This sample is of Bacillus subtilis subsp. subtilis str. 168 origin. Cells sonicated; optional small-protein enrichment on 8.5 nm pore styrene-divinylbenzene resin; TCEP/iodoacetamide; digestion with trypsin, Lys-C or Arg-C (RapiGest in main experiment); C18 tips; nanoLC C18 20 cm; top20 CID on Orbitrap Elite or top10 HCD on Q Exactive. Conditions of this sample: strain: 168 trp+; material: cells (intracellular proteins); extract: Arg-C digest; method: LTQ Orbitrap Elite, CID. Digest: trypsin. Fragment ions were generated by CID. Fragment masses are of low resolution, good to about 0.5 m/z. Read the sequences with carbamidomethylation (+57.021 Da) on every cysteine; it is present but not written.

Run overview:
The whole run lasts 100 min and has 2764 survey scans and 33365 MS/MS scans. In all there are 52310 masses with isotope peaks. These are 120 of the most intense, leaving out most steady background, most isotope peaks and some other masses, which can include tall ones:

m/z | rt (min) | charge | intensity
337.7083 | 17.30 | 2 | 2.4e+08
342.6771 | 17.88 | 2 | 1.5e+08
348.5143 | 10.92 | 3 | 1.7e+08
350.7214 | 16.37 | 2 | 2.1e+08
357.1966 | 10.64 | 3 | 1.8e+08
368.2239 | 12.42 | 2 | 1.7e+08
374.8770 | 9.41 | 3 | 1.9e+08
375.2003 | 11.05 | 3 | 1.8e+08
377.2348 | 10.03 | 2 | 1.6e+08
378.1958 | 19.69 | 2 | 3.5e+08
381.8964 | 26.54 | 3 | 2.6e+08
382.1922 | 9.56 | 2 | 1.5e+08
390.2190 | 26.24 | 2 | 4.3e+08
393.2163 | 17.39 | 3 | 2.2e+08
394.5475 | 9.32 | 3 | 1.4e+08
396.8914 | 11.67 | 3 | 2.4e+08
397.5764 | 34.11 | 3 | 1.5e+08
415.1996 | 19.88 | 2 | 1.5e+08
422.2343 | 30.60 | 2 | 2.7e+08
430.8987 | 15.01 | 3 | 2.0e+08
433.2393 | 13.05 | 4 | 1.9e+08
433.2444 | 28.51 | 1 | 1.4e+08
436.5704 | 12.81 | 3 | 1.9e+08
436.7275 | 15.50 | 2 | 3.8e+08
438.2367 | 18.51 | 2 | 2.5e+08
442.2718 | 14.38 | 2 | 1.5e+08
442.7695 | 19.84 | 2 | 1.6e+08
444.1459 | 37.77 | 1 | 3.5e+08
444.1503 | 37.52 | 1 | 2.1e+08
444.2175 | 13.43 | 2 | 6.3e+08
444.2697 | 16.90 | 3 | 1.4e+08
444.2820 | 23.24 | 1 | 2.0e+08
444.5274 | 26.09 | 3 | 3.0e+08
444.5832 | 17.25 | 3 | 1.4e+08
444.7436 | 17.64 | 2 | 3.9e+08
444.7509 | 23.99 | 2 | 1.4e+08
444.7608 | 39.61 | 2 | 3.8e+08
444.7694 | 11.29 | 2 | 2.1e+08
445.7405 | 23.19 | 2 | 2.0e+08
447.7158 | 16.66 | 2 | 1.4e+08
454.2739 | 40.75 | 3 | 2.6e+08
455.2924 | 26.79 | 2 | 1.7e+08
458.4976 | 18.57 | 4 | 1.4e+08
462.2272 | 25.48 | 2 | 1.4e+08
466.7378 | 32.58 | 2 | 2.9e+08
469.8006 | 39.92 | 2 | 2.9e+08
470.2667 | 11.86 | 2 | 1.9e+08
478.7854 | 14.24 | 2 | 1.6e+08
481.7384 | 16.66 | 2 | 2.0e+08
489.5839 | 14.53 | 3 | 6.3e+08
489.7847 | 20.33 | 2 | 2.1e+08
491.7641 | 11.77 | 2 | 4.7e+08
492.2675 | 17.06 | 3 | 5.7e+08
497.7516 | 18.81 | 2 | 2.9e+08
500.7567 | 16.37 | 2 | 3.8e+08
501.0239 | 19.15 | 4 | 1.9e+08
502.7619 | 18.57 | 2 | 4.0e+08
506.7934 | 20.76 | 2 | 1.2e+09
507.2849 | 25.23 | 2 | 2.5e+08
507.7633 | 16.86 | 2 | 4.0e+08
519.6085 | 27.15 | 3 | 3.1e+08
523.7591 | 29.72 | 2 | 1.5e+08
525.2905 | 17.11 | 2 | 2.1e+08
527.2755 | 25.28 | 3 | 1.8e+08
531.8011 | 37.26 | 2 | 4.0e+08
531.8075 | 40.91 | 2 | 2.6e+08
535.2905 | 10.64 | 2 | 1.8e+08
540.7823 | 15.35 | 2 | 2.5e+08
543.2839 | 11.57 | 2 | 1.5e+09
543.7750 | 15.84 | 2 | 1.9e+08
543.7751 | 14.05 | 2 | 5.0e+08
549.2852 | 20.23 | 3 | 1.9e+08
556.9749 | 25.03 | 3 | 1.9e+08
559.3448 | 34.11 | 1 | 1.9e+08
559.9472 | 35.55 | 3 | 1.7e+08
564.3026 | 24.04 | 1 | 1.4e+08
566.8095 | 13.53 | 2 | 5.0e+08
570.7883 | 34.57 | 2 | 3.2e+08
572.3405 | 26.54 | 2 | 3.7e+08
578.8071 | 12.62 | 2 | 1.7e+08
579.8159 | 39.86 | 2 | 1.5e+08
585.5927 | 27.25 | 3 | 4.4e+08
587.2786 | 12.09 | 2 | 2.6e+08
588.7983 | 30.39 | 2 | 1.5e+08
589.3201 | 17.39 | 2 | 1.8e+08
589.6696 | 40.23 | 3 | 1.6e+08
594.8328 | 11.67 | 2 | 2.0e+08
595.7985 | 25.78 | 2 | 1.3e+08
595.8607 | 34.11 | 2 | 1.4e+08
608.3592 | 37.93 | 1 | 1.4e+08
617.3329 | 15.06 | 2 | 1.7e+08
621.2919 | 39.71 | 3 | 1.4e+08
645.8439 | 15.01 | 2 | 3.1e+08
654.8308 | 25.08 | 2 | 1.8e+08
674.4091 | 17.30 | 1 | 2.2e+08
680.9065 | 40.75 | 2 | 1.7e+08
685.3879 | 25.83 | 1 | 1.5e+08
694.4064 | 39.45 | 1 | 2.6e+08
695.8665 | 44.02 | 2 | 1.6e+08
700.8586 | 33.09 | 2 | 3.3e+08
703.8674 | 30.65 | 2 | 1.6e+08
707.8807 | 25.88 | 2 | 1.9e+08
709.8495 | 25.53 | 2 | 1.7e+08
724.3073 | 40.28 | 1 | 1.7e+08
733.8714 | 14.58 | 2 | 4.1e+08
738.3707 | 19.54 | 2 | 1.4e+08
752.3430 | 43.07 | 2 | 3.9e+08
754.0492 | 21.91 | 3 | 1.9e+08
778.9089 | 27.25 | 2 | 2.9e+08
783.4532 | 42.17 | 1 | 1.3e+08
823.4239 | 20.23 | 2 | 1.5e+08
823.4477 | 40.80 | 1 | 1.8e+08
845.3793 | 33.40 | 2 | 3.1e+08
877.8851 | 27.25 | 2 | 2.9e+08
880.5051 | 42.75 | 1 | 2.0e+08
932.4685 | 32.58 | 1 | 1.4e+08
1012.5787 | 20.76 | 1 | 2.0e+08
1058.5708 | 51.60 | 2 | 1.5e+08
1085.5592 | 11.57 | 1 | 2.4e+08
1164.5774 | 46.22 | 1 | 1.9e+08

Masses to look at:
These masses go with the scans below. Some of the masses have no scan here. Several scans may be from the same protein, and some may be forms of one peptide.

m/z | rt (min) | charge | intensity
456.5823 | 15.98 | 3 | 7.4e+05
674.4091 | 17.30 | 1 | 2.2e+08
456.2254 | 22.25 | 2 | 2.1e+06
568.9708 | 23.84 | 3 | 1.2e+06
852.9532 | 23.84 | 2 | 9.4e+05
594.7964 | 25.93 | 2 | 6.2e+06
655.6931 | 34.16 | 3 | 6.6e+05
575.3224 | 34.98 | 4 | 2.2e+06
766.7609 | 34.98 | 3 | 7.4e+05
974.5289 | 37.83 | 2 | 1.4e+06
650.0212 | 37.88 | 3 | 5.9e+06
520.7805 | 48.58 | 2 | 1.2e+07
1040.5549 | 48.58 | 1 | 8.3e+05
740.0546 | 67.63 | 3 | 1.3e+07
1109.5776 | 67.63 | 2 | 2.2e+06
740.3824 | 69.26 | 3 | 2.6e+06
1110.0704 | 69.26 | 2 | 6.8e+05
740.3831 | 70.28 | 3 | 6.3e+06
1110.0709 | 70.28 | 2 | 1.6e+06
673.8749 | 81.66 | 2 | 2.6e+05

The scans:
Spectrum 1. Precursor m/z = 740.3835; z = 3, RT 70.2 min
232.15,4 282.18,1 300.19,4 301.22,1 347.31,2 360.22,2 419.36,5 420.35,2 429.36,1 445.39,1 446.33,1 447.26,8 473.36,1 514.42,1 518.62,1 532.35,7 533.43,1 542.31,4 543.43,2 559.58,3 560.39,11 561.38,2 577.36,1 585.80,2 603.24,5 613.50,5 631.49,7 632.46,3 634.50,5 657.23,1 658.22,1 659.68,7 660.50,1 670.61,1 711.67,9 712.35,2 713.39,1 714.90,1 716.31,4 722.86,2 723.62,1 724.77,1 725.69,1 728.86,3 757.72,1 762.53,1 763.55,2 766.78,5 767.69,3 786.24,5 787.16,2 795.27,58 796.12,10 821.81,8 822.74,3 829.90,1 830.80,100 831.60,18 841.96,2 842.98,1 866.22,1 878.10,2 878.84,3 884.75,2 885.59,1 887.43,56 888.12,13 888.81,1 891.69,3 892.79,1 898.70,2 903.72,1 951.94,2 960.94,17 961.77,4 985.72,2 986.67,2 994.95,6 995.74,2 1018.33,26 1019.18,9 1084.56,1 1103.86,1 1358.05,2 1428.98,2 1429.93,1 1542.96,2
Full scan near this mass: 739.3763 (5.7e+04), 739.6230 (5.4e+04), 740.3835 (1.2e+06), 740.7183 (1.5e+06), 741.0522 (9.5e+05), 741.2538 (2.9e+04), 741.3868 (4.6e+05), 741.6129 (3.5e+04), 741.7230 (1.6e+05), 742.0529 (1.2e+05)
Leading candidate: SPDFIAGTLLSLLEKGTEN(deam)GR
P(correct): 98%
From: Benzil reductase ((S)-benzoin forming) (yueD, O32099)
Peak identities: 232.15 -> y2 | 300.19 -> b3 | 419.36 -> a4 | 447.26 -> b4 | 532.35 -> a5 | 542.31 -> b5-H2O | 543.43 -> b5-H2O 13C | 559.58 -> y10^2 | 560.39 -> b5 | 561.38 -> b5 13C | 613.50 -> b6-H2O | 631.49 -> b6 | 632.46 -> b6 13C | 634.50 -> y6 | 659.68 -> y12^2 | 711.67 -> y20^3 | 716.31 -> y13^2 | 766.78 -> y14^2 | 786.24 -> y15-H2O^2 | 795.27 -> y15^2 | 821.81 -> y16-H2O^2 or b16^2 | 830.80 -> y16^2 | 887.43 -> y17^2 | 891.69 -> y8 | 892.79 -> y8 13C | 960.94 -> y18^2 | 985.72 -> b19-H2O^2 | 994.95 -> b19^2 | 1018.33 -> y19^2

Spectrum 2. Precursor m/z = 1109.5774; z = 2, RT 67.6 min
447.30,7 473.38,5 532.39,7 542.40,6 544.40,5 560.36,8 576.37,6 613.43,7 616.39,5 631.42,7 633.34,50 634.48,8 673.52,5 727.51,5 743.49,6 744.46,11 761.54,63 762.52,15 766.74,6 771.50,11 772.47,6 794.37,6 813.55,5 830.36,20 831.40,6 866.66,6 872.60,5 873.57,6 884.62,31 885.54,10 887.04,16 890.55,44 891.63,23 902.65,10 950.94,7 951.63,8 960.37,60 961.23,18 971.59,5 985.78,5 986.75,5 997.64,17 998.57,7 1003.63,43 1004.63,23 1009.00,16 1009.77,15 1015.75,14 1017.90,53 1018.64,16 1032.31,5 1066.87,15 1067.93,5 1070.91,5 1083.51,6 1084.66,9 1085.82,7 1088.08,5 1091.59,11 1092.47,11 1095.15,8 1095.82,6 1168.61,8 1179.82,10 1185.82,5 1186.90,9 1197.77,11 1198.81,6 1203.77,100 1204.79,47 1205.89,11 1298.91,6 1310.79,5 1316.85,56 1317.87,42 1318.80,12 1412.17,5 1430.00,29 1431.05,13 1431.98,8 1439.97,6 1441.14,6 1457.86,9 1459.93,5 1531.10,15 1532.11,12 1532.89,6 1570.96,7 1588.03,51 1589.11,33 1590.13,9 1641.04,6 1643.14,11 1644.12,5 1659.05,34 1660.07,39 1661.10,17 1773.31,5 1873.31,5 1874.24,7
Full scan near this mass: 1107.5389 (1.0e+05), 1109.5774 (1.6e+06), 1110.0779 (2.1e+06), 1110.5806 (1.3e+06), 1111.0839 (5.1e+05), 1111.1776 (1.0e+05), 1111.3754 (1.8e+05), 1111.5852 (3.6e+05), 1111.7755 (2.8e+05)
Relative to scan 1, the neutral mass is about 0.99 Da lighter. Shared peaks include that scan's b4, b5, b6, y16^2 and y19^2.
Leading candidate: SPDFIAGTLLSLLEKGTENGR
P(correct): 99%
From: Benzil reductase ((S)-benzoin forming) (yueD, O32099)
Peak identities: 447.30 -> b4 | 532.39 -> a5 | 542.40 -> b5-H2O | 560.36 -> b5 | 576.37 -> y5 | 613.43 -> b6-H2O | 616.39 -> y6-NH3 | 631.42 -> b6 | 633.34 -> y6 | 634.48 -> y6 13C | 743.49 -> y7-H2O | 744.46 -> y7-NH3 | 761.54 -> y7 | 762.52 -> y7 13C | 771.50 -> b8-H2O | 830.36 -> y16^2 | 873.57 -> y8-NH3 | 884.62 -> b9-H2O | 885.54 -> b9-H2O 13C | 890.55 -> y8 | 891.63 -> y8 13C | 902.65 -> b9 | 960.37 -> y18^2 | 997.64 -> b10-H2O | 998.57 -> b10-H2O 13C | 1003.63 -> y9 | 1004.63 -> y9 13C | 1015.75 -> b10 | 1017.90 -> y19^2 | 1084.66 -> b11-H2O | 1085.82 -> b11-H2O 13C | 1185.82 -> y11-H2O | 1197.77 -> b12-H2O | 1203.77 -> y11 | 1204.79 -> y11 13C | 1298.91 -> y12-H2O | 1310.79 -> b13-H2O | 1316.85 -> y12 | 1317.87 -> y12 13C | 1430.00 -> y13 | 1431.05 -> y13 13C | 1439.97 -> b14-H2O | 1441.14 -> b14-H2O 13C | 1457.86 -> b14 | 1531.10 -> y14 | 1532.11 -> y14 13C | 1570.96 -> y15-NH3 | 1588.03 -> y15 | 1589.11 -> y15 13C | 1641.04 -> y16-H2O | 1643.14 -> b16 | 1644.12 -> b16 13C | 1659.05 -> y16 | 1660.07 -> y16 13C

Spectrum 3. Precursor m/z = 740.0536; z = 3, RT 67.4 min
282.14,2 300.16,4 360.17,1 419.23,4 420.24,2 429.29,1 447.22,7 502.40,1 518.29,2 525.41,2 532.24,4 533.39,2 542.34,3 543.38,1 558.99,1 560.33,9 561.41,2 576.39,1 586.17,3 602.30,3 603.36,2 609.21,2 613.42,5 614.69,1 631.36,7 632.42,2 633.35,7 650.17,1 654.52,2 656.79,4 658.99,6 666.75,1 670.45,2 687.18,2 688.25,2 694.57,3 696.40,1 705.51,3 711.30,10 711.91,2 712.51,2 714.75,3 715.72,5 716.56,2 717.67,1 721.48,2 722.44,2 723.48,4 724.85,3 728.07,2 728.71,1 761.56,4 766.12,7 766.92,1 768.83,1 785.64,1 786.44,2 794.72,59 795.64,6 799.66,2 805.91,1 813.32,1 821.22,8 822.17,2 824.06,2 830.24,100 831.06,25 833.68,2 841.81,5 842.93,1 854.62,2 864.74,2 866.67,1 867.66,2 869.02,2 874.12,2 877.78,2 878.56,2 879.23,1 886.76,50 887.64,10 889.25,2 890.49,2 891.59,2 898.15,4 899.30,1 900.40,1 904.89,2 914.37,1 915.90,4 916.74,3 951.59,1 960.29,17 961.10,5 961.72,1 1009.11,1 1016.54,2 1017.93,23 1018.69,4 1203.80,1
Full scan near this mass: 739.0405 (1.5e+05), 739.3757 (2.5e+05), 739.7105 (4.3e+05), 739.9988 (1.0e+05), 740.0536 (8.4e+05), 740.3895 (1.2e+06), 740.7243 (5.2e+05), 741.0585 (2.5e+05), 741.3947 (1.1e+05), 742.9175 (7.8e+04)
The same neutral mass as scan 2, in a different charge state and at about the same time. Recurring here: scan 2's b4, b5, b6, y6, y8, y16^2, y18^2 and y19^2.
Leading candidate: SPDFIAGTLLSLLEKGTENGR
P(correct): 99%
From: Benzil reductase ((S)-benzoin forming) (yueD, O32099)
Peak identities: 300.16 -> b3 | 419.23 -> a4 | 447.22 -> b4 | 542.34 -> b5-H2O | 543.38 -> b5-H2O 13C | 560.33 -> b5 | 561.41 -> b5 13C | 602.30 -> y11^2 | 613.42 -> b6-H2O | 631.36 -> b6 | 632.42 -> b6 13C | 633.35 -> y6 | 658.99 -> y12^2 | 711.30 -> y20^3 | 766.12 -> y14^2 | 794.72 -> y15^2 | 830.24 -> y16^2 | 886.76 -> y17^2 | 890.49 -> y8 | 960.29 -> y18^2 | 1017.93 -> y19^2

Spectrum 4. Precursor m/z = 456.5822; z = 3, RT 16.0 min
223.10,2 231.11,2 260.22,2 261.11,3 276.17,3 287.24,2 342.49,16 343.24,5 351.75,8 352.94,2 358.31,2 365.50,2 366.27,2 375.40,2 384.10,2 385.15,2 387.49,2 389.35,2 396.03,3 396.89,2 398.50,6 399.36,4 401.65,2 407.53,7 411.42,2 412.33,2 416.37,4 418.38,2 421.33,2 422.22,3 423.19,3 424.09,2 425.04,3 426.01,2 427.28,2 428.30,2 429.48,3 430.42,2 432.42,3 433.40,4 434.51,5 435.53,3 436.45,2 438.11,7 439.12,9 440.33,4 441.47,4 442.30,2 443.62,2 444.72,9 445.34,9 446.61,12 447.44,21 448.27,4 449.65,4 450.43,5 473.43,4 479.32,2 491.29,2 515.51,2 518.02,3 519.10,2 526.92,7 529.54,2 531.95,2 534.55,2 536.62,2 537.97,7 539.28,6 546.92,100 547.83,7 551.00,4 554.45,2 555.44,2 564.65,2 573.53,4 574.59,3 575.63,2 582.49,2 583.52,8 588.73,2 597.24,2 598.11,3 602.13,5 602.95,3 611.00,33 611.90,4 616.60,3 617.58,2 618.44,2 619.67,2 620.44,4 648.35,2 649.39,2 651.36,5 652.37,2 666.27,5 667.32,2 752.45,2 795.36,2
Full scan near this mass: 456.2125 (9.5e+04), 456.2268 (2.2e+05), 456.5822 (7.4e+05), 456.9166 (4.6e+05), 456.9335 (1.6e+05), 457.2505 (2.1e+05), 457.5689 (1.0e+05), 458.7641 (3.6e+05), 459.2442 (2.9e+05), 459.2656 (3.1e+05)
Leading candidate: FKFNEEKGQLK
P(correct): 99%
From: ATP-dependent Clp protease ATP-binding subunit ClpX (clpX, P50866)
Peak identities: 260.22 -> y2 | 276.17 -> b2 | 445.34 -> y4 | 546.92 -> y9^2 | 611.00 -> y10^2 | 666.27 -> b5 | 667.32 -> b5 13C | 795.36 -> b6

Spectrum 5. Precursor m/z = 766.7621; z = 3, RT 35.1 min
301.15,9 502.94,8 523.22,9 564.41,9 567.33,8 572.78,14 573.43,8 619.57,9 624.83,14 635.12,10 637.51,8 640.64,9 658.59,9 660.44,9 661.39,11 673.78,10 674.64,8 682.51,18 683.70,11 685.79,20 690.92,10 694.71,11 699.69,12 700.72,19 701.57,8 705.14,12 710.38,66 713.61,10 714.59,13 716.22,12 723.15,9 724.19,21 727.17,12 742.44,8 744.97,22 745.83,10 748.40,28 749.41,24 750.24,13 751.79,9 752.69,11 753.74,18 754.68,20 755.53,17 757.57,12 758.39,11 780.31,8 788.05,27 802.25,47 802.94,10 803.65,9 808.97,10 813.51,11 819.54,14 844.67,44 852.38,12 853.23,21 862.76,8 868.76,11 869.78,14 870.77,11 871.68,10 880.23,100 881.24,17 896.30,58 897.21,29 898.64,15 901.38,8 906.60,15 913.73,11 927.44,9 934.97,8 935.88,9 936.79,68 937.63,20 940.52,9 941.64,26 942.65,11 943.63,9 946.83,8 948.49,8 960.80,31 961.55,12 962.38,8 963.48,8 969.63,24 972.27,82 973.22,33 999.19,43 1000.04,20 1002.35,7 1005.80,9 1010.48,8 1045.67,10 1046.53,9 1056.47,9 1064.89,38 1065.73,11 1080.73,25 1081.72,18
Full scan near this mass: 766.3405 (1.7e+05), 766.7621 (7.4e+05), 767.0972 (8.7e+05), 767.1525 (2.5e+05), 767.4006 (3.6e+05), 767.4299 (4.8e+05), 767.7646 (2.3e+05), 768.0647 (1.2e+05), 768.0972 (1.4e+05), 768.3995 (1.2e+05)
Leading candidate: GLGQAIALQALEKGHEVHALSR
P(correct): 90%
From: Benzil reductase ((S)-benzoin forming) (yueD, O32099)
Peak identities: 682.51 -> y6 | 683.70 -> y6 13C | 710.38 -> y20^3 | 788.05 -> y14^2 | 808.97 -> b16^2 | 844.67 -> y15^2 | 852.38 -> b9 | 880.23 -> y16^2 | 936.79 -> y17^2 | 948.49 -> y8 | 972.27 -> y18^2 | 1064.89 -> y20^2

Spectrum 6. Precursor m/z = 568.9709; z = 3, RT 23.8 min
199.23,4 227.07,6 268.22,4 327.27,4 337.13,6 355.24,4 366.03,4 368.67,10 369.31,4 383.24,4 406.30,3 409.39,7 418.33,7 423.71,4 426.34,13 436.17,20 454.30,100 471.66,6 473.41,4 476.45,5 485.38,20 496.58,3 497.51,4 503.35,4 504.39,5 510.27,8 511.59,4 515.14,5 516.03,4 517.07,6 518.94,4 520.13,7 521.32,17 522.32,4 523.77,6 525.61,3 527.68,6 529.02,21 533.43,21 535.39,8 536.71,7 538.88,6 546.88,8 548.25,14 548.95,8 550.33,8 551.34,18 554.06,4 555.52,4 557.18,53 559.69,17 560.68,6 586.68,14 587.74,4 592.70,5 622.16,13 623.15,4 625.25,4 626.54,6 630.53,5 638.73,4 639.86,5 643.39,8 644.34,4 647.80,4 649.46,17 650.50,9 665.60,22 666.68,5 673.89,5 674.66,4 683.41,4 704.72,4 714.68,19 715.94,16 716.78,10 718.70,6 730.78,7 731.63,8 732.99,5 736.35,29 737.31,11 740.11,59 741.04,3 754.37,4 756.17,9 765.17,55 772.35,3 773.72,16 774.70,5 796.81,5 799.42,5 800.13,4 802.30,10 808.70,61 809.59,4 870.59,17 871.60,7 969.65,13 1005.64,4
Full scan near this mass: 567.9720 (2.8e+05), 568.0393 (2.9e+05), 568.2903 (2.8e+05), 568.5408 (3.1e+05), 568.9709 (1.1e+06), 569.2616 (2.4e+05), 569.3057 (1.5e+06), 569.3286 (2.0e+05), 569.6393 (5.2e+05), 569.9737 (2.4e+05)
Leading candidate: LLLKDGTEVSQDKTSA
P(correct): 99%
From: ATP-dependent Clp protease ATP-binding subunit ClpX (clpX, P50866)
Peak identities: 199.23 -> a2 | 368.67 -> y7^2 | 406.30 -> y4 | 418.33 -> y8^2 | 436.17 -> b8^2 | 485.38 -> b9^2 | 503.35 -> y5-H2O | 521.32 -> y5 | 522.32 -> y5 13C | 529.02 -> b10^2 | 533.43 -> y10^2 | 649.46 -> y6 | 683.41 -> y13^2 | 714.68 -> b13^2 | 736.35 -> y7 | 737.31 -> y7 13C | 740.11 -> y14^2 | 756.17 -> b14-H2O^2 | 765.17 -> b14^2 | 808.70 -> b15^2 | 870.59 -> b8 | 871.60 -> b8 13C | 969.65 -> b9

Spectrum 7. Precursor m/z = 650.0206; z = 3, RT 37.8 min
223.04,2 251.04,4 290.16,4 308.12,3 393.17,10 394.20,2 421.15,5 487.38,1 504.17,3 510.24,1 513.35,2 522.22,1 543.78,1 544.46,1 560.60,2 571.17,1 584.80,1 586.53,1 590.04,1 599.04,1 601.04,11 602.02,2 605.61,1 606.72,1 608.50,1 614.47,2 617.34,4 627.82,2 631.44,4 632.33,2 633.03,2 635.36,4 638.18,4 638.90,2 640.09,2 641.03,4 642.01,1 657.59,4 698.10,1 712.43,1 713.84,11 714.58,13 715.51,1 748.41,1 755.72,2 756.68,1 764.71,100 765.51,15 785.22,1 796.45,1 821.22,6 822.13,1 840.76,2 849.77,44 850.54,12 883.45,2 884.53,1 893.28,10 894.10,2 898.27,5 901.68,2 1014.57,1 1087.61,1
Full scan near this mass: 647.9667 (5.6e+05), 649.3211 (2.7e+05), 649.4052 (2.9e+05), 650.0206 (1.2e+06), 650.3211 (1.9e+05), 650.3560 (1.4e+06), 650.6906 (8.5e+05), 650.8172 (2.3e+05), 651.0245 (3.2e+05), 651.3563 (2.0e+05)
Leading candidate: YSGITLINNAGMVTPIKR
P(correct): 99%
From: Benzil reductase ((S)-benzoin forming) (yueD, O32099)
Peak identities: 223.04 -> a2 | 251.04 -> b2 | 290.16 -> b3-H2O | 308.12 -> b3 | 393.17 -> a4 | 421.15 -> b4 | 513.35 -> y4 | 601.04 -> y11^2 | 614.47 -> y5 | 617.34 -> b6-H2O | 635.36 -> b6 | 657.59 -> y12^2 | 713.84 -> y13^2 | 764.71 -> y14^2 | 821.22 -> y15^2 | 849.77 -> y16^2 | 883.45 -> y8-H2O | 884.53 -> y8-H2O 13C | 893.28 -> y17^2

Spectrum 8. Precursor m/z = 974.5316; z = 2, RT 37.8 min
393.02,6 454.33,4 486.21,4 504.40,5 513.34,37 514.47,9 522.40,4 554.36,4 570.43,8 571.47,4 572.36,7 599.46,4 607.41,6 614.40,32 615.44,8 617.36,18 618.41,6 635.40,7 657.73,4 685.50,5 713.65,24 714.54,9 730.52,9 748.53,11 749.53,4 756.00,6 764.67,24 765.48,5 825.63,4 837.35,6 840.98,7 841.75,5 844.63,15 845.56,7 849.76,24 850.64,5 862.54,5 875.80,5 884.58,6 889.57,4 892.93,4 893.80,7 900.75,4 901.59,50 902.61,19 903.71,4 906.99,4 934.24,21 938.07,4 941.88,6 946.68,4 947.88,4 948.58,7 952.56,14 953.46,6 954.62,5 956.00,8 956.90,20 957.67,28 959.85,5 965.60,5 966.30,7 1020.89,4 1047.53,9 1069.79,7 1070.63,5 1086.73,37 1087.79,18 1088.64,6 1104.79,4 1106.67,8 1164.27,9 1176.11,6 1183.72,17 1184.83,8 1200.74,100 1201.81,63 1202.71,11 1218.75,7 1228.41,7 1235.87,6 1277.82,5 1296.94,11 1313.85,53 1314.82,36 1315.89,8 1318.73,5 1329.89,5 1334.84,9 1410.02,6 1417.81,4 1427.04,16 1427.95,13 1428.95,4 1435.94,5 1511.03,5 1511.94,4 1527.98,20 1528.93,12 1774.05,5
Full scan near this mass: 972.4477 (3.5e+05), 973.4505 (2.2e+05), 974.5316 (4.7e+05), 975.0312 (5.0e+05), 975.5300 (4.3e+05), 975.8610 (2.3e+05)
Same neutral mass as scan 7, in a different charge state and at about the same time. The peaks in common include scan 7's b6, y4, y5, y14^2 and y16^2.
Leading candidate: YSGITLINNAGMVTPIKR
P(correct): 99%
From: Benzil reductase ((S)-benzoin forming) (yueD, O32099)
Peak identities: 504.40 -> b5-H2O | 513.34 -> y4 | 514.47 -> y4 13C | 522.40 -> b5 | 607.41 -> a6 | 614.40 -> y5 | 615.44 -> y5 13C | 617.36 -> b6-H2O | 618.41 -> b6-H2O 13C | 635.40 -> b6 | 713.65 -> y6 | 714.54 -> y6 13C | 730.52 -> b7-H2O | 748.53 -> b7 | 749.53 -> b7 13C | 764.67 -> y14^2 | 844.63 -> y7 | 849.76 -> y16^2 | 862.54 -> b8 | 901.59 -> y8 | 902.61 -> y8 13C | 948.58 -> a9 | 965.60 -> prec-H2O^2 | 1047.53 -> b10 | 1086.73 -> y10 | 1087.79 -> y10 13C | 1104.79 -> b11 | 1183.72 -> y11-NH3 | 1184.83 -> y11-NH3 13C | 1200.74 -> y11 | 1201.81 -> y11 13C | 1218.75 -> b12-NH3 | 1313.85 -> y12 | 1314.82 -> y12 13C | 1334.84 -> b13 | 1417.81 -> b14-H2O | 1427.04 -> y13 | 1427.95 -> y13 13C | 1435.94 -> b14 | 1511.03 -> y14-NH3 | 1511.94 -> y14-NH3 13C | 1527.98 -> y14 | 1528.93 -> y14 13C | 1774.05 -> b17

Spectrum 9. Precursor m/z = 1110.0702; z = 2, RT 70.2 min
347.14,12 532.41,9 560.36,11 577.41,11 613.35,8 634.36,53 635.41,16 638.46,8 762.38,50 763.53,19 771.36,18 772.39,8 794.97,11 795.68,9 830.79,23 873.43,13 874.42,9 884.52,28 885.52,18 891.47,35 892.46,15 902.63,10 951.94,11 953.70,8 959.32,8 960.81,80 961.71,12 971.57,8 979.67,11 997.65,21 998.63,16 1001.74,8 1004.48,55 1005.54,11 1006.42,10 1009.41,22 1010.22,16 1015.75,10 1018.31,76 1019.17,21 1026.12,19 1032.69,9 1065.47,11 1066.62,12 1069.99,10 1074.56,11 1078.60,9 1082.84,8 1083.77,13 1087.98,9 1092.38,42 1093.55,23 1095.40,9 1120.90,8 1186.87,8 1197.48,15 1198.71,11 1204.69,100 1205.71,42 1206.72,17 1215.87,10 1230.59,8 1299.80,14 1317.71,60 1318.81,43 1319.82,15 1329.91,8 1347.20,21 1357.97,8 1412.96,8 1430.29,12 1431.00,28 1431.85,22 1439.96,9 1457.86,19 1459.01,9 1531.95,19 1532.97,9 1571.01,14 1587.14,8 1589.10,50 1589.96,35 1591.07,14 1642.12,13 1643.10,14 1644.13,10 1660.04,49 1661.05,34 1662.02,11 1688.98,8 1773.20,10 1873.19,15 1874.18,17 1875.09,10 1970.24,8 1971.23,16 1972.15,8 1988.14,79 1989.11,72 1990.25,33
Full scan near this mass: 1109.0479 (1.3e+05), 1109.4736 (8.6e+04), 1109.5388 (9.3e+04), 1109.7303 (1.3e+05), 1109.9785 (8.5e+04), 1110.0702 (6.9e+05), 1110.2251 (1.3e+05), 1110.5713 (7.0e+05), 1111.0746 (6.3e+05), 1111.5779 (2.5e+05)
The same neutral mass as scan 1, at another charge and at about the same time. Recurring here: scan 1's b5, y6, y8, y15^2, y16^2, y18^2 and y19^2.
Leading candidate: SPDFIAGTLLSLLEKGTEN(deam)GR
P(correct): 98%
From: Benzil reductase ((S)-benzoin forming) (yueD, O32099)
Peak identities: 347.14 -> y3 | 532.41 -> a5 | 560.36 -> b5 | 577.41 -> y5 | 613.35 -> b6-H2O | 634.36 -> y6 | 635.41 -> y6 13C | 762.38 -> y7 | 763.53 -> y7 13C | 771.36 -> b8-H2O | 772.39 -> b8-H2O 13C | 794.97 -> y15^2 | 830.79 -> y16^2 | 873.43 -> y8-H2O | 874.42 -> y8-H2O 13C | 884.52 -> b9-H2O | 885.52 -> b9-H2O 13C | 891.47 -> y8 | 892.46 -> y8 13C | 902.63 -> b9 | 960.81 -> y18^2 | 997.65 -> b10-H2O | 998.63 -> b10-H2O 13C | 1004.48 -> y9 | 1005.54 -> y9 13C | 1015.75 -> b10 | 1018.31 -> y19^2 | 1066.62 -> y20^2 | 1204.69 -> y11 | 1205.71 -> y11 13C | 1215.87 -> b12 | 1299.80 -> y12-H2O | 1317.71 -> y12 | 1318.81 -> y12 13C | 1412.96 -> y13-H2O | 1431.00 -> y13 | 1431.85 -> y13 13C | 1439.96 -> b14-H2O | 1457.86 -> b14 | 1459.01 -> b14 13C | 1531.95 -> y14 | 1532.97 -> y14 13C | 1571.01 -> y15-H2O | 1589.10 -> y15 | 1589.96 -> y15 13C | 1660.04 -> y16 | 1661.05 -> y16 13C | 1773.20 -> y17 | 1873.19 -> b18 | 1874.18 -> b18 13C | 1970.24 -> b19-H2O | 1988.14 -> b19 | 1989.11 -> b19 13C

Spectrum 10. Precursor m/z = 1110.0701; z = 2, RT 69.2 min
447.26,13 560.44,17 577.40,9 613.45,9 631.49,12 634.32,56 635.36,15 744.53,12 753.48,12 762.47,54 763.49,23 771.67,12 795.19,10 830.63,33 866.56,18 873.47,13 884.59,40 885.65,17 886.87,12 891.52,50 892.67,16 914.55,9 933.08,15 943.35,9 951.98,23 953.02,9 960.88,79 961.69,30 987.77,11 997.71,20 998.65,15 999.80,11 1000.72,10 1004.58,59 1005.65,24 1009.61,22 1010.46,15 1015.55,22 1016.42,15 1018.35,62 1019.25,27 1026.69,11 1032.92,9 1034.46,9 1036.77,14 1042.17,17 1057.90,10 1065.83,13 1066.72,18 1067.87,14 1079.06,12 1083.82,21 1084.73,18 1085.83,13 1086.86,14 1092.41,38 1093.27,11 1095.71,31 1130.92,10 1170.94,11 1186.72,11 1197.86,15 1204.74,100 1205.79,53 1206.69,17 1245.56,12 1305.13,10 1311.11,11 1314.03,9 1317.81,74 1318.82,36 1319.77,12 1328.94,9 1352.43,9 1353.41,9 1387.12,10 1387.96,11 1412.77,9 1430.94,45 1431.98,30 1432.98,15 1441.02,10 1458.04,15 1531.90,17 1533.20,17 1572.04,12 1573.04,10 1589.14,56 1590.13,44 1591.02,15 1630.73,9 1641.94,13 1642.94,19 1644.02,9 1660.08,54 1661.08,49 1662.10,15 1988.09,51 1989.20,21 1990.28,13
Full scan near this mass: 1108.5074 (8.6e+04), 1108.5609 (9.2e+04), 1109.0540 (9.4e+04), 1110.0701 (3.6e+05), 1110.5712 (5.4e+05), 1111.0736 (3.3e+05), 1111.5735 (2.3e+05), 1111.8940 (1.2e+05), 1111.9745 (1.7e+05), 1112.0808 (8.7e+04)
Same precursor as scan 9. Shared peaks include that scan's y14, y15, y15^2, y16, y16^2, y18^2, y19^2 and y20^2.
Leading candidate: SPDFIAGTLLSLLEKGTEN(deam)GR
P(correct): 98%
From: Benzil reductase ((S)-benzoin forming) (yueD, O32099)
Peak identities: 447.26 -> b4 | 560.44 -> b5 | 577.40 -> y5 | 613.45 -> b6-H2O | 631.49 -> b6 | 634.32 -> y6 | 635.36 -> y6 13C | 762.47 -> y7 | 763.49 -> y7 13C | 795.19 -> y15^2 | 830.63 -> y16^2 | 873.47 -> y8-H2O | 884.59 -> b9-H2O | 885.65 -> b9-H2O 13C | 891.52 -> y8 | 892.67 -> y8 13C | 960.88 -> y18^2 | 997.71 -> b10-H2O | 998.65 -> b10-H2O 13C | 1004.58 -> y9 | 1005.65 -> y9 13C | 1015.55 -> b10 | 1016.42 -> b10 13C | 1018.35 -> y19^2 | 1066.72 -> y20^2 | 1186.72 -> y11-H2O | 1204.74 -> y11 | 1205.79 -> y11 13C | 1317.81 -> y12 | 1318.82 -> y12 13C | 1328.94 -> b13 | 1430.94 -> y13 | 1431.98 -> y13 13C | 1531.90 -> y14 | 1589.14 -> y15 | 1590.13 -> y15 13C | 1641.94 -> y16-H2O | 1642.94 -> b16 or y16-NH3 | 1660.08 -> y16 | 1661.08 -> y16 13C | 1988.09 -> b19 | 1989.20 -> b19 13C

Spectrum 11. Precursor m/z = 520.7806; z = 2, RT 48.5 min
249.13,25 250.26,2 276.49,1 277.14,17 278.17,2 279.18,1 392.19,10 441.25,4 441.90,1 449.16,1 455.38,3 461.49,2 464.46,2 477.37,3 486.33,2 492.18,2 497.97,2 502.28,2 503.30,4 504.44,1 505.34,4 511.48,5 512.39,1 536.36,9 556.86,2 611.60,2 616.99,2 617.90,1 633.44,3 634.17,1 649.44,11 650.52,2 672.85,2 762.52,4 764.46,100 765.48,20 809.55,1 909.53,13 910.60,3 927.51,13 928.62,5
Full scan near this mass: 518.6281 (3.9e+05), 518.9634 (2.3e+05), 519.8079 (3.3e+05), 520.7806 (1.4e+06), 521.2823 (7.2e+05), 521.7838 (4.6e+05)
Leading candidate: IYDIKEFL
P(correct): 99%
From: Benzil reductase ((S)-benzoin forming) (yueD, O32099)
Peak identities: 249.13 -> a2 | 277.14 -> b2 | 392.19 -> b3 | 477.37 -> a4 | 505.34 -> b4 | 536.36 -> y4 | 633.44 -> b5 | 649.44 -> y5 | 650.52 -> y5 13C | 762.52 -> b6 | 764.46 -> y6 | 765.48 -> y6 13C | 909.53 -> b7 | 910.60 -> b7 13C | 927.51 -> y7 | 928.62 -> y7 13C

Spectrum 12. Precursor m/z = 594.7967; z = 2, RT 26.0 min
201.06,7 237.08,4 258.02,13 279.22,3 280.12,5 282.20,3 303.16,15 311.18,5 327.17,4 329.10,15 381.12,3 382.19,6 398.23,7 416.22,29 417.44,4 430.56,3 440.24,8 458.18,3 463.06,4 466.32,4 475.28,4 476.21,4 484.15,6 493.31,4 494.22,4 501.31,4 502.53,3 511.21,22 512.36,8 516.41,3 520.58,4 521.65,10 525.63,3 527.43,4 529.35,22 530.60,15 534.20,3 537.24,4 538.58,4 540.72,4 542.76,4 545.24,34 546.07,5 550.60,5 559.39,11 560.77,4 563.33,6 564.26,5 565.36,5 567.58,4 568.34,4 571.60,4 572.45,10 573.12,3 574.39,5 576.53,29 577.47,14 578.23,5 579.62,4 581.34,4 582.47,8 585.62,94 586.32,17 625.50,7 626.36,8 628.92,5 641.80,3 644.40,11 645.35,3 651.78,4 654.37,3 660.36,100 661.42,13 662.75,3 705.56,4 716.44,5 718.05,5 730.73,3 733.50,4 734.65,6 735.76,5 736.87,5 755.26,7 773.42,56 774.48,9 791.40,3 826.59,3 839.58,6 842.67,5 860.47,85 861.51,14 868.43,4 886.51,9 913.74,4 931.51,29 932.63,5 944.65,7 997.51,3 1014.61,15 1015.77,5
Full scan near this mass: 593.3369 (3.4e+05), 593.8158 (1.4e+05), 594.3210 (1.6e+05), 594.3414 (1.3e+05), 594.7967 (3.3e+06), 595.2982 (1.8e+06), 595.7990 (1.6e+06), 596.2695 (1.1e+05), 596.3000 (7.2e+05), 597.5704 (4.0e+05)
Leading candidate: AGEASLDELQR
P(correct): 99%
From: Benzil reductase ((S)-benzoin forming) (yueD, O32099)
Peak identities: 258.02 -> b3 | 303.16 -> y2 | 311.18 -> b4-H2O | 329.10 -> b4 | 416.22 -> y3 or b5 | 511.21 -> b6-H2O | 512.36 -> b6-H2O 13C | 529.35 -> b6 | 545.24 -> y4 | 546.07 -> y4 13C | 559.39 -> y10^2 | 585.62 -> prec-H2O^2 | 626.36 -> b7-H2O | 644.40 -> b7 | 645.35 -> b7 13C | 660.36 -> y5 | 661.42 -> y5 13C | 773.42 -> y6 | 774.48 -> y6 13C | 860.47 -> y7 | 861.51 -> y7 13C | 868.43 -> b9-H2O | 886.51 -> b9 | 931.51 -> y8 | 932.63 -> y8 13C | 997.51 -> b10-NH3 | 1014.61 -> b10 | 1015.77 -> b10 13C

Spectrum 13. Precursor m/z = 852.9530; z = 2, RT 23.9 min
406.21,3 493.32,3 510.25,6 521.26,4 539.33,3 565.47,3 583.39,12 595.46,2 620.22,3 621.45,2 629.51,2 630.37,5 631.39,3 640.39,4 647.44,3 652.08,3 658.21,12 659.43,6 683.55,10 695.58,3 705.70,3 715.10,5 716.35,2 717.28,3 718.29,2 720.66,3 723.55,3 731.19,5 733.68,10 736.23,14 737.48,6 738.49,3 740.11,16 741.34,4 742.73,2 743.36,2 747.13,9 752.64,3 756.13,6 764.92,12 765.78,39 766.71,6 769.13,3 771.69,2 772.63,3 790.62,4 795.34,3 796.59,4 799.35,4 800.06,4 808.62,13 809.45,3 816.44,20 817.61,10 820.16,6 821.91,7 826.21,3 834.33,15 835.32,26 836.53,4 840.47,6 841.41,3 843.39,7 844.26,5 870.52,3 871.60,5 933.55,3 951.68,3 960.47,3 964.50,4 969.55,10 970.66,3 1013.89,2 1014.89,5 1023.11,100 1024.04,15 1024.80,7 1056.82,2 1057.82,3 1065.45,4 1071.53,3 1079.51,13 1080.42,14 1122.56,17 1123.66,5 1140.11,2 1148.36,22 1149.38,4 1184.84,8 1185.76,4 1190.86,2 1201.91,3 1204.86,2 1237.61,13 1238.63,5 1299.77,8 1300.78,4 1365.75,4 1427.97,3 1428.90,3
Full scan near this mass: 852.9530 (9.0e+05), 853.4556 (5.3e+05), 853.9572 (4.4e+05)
Same neutral mass as scan 6, in a different charge state and at about the same time. Shared peaks include scan 6's b9, b14^2, b15^2, y4, y5, y7, y13^2 and y14^2.
Leading candidate: LLLKDGTEVSQDKTSA
P(correct): 99%
From: ATP-dependent Clp protease ATP-binding subunit ClpX (clpX, P50866)
Peak identities: 406.21 -> y4 | 521.26 -> y5 | 565.47 -> b5-H2O | 583.39 -> b5 | 640.39 -> b6 | 683.55 -> y13^2 | 723.55 -> b7-H2O | 736.23 -> y7 | 740.11 -> y14^2 | 764.92 -> b14^2 | 808.62 -> b15^2 | 835.32 -> y8 | 870.52 -> b8 | 964.50 -> y9 | 969.55 -> b9 | 970.66 -> b9 13C | 1065.45 -> y10 | 1122.56 -> y11 | 1123.66 -> y11 13C | 1237.61 -> y12 | 1238.63 -> y12 13C | 1299.77 -> b12 | 1300.78 -> b12 13C | 1365.75 -> y13

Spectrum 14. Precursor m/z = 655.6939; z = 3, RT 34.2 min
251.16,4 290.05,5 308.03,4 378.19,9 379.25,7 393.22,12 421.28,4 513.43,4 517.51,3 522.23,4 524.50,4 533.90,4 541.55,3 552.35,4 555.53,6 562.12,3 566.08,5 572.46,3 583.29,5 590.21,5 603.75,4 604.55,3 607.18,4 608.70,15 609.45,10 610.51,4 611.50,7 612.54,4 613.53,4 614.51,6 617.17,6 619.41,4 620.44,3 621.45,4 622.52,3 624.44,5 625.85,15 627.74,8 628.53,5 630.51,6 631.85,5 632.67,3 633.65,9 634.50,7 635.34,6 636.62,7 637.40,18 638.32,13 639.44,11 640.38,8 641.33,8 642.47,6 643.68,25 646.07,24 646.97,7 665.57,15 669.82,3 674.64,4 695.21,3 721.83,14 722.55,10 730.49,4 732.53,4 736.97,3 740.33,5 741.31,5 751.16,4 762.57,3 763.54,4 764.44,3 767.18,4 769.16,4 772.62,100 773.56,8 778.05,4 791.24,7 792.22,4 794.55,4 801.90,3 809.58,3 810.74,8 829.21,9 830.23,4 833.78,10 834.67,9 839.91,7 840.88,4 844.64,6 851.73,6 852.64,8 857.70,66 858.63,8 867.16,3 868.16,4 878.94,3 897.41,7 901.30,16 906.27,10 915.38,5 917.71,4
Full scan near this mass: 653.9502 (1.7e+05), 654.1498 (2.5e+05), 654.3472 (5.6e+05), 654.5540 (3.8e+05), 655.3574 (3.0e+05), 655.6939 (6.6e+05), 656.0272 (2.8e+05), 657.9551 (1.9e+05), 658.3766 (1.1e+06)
Leading candidate: YSGITLINNAGM(ox)VTPIKR at M+1
P(correct): 95%
From: Benzil reductase ((S)-benzoin forming) (yueD, O32099)
Peak identities: 251.16 -> b2 | 393.22 -> a4 | 421.28 -> b4 | 513.43 -> y4 | 522.23 -> b5 | 608.70 -> y11^2 | 665.57 -> y12^2 | 721.83 -> y13^2 | 772.62 -> y14^2 | 829.21 -> y15^2 | 857.70 -> y16^2 | 901.30 -> y17^2

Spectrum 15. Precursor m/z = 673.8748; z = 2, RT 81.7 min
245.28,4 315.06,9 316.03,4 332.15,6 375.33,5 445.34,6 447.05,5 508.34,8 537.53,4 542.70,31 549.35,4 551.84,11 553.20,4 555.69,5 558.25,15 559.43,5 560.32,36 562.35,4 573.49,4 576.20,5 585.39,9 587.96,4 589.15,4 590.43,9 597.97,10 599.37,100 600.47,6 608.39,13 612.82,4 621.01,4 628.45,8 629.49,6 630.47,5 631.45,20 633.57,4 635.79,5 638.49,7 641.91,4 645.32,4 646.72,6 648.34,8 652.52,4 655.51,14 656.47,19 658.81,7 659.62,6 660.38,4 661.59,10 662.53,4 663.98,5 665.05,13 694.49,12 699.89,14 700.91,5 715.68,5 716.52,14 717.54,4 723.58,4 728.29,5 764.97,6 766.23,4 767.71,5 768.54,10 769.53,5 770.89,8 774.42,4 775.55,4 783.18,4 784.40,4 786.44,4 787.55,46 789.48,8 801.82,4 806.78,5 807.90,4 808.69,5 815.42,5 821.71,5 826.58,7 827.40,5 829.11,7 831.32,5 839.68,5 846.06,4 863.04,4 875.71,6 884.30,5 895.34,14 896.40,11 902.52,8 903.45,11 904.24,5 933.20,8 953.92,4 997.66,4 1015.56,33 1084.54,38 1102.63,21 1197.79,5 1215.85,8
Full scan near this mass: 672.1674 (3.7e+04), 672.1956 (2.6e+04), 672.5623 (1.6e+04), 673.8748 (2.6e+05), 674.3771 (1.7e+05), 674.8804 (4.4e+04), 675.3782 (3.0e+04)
Against scan 2, this peptide measures about 871.41 Da lighter. Recurring here: that scan's b5, b6, b9 and b10. Moved by the same mass: that scan's y12 to 445.34 (y4 here), y15 to 716.52 (y7 here), y16 to 787.55 (y8 here).
Leading candidate: SPDFIAGTLLSLL
P(correct): 99%
From: Benzil reductase ((S)-benzoin forming) (yueD, O32099)
Peak identities: 245.28 -> y2 | 445.34 -> y4 | 560.32 -> b5 | 631.45 -> b6 | 665.05 -> prec-H2O^2 | 716.52 -> y7 | 717.54 -> y7 13C | 787.55 -> y8 | 789.48 -> b8 | 902.52 -> b9 | 997.66 -> b10-H2O | 1015.56 -> b10 | 1084.54 -> b11-H2O | 1102.63 -> b11 | 1197.79 -> b12-H2O | 1215.85 -> b12

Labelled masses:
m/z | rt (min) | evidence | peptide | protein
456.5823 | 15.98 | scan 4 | FKFNEEKGQLK | clpX
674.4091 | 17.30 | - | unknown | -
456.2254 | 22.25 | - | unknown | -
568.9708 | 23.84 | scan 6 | LLLKDGTEVSQDKTSA | clpX
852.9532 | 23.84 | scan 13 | LLLKDGTEVSQDKTSA | clpX
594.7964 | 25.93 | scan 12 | AGEASLDELQR | yueD
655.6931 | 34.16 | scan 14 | YSGITLINNAGM(ox)VTPIKR at M+1 | yueD
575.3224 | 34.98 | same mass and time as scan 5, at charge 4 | GLGQAIALQALEKGHEVHALSR | yueD
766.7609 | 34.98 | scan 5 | GLGQAIALQALEKGHEVHALSR | yueD
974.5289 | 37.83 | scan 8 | YSGITLINNAGMVTPIKR | yueD
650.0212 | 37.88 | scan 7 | YSGITLINNAGMVTPIKR | yueD
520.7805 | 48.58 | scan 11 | IYDIKEFL | yueD
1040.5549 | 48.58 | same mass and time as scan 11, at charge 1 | IYDIKEFL | yueD
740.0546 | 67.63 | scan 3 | SPDFIAGTLLSLLEKGTENGR | yueD
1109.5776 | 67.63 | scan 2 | SPDFIAGTLLSLLEKGTENGR | yueD
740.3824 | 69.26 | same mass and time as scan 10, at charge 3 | SPDFIAGTLLSLLEKGTEN(deam)GR | yueD
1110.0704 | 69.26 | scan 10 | SPDFIAGTLLSLLEKGTEN(deam)GR | yueD
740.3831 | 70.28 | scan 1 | SPDFIAGTLLSLLEKGTEN(deam)GR | yueD
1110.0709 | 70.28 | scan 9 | SPDFIAGTLLSLLEKGTEN(deam)GR | yueD
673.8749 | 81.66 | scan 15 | SPDFIAGTLLSLL | yueD

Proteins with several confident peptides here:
- Scans 1, 2, 3, 5, 7, 8, 9, 10, 11, 12, 14 and 15: 6 peptides of Benzil reductase ((S)-benzoin forming) (yueD, O32099). These scans cover residues 12-33, 72-100 and 215-243 of its 243 residues.
- Scans 4, 6 and 13: 2 peptides of ATP-dependent Clp protease ATP-binding subunit ClpX (clpX, P50866). These scans cover residues 2-12 and 405-420 of its 420 residues.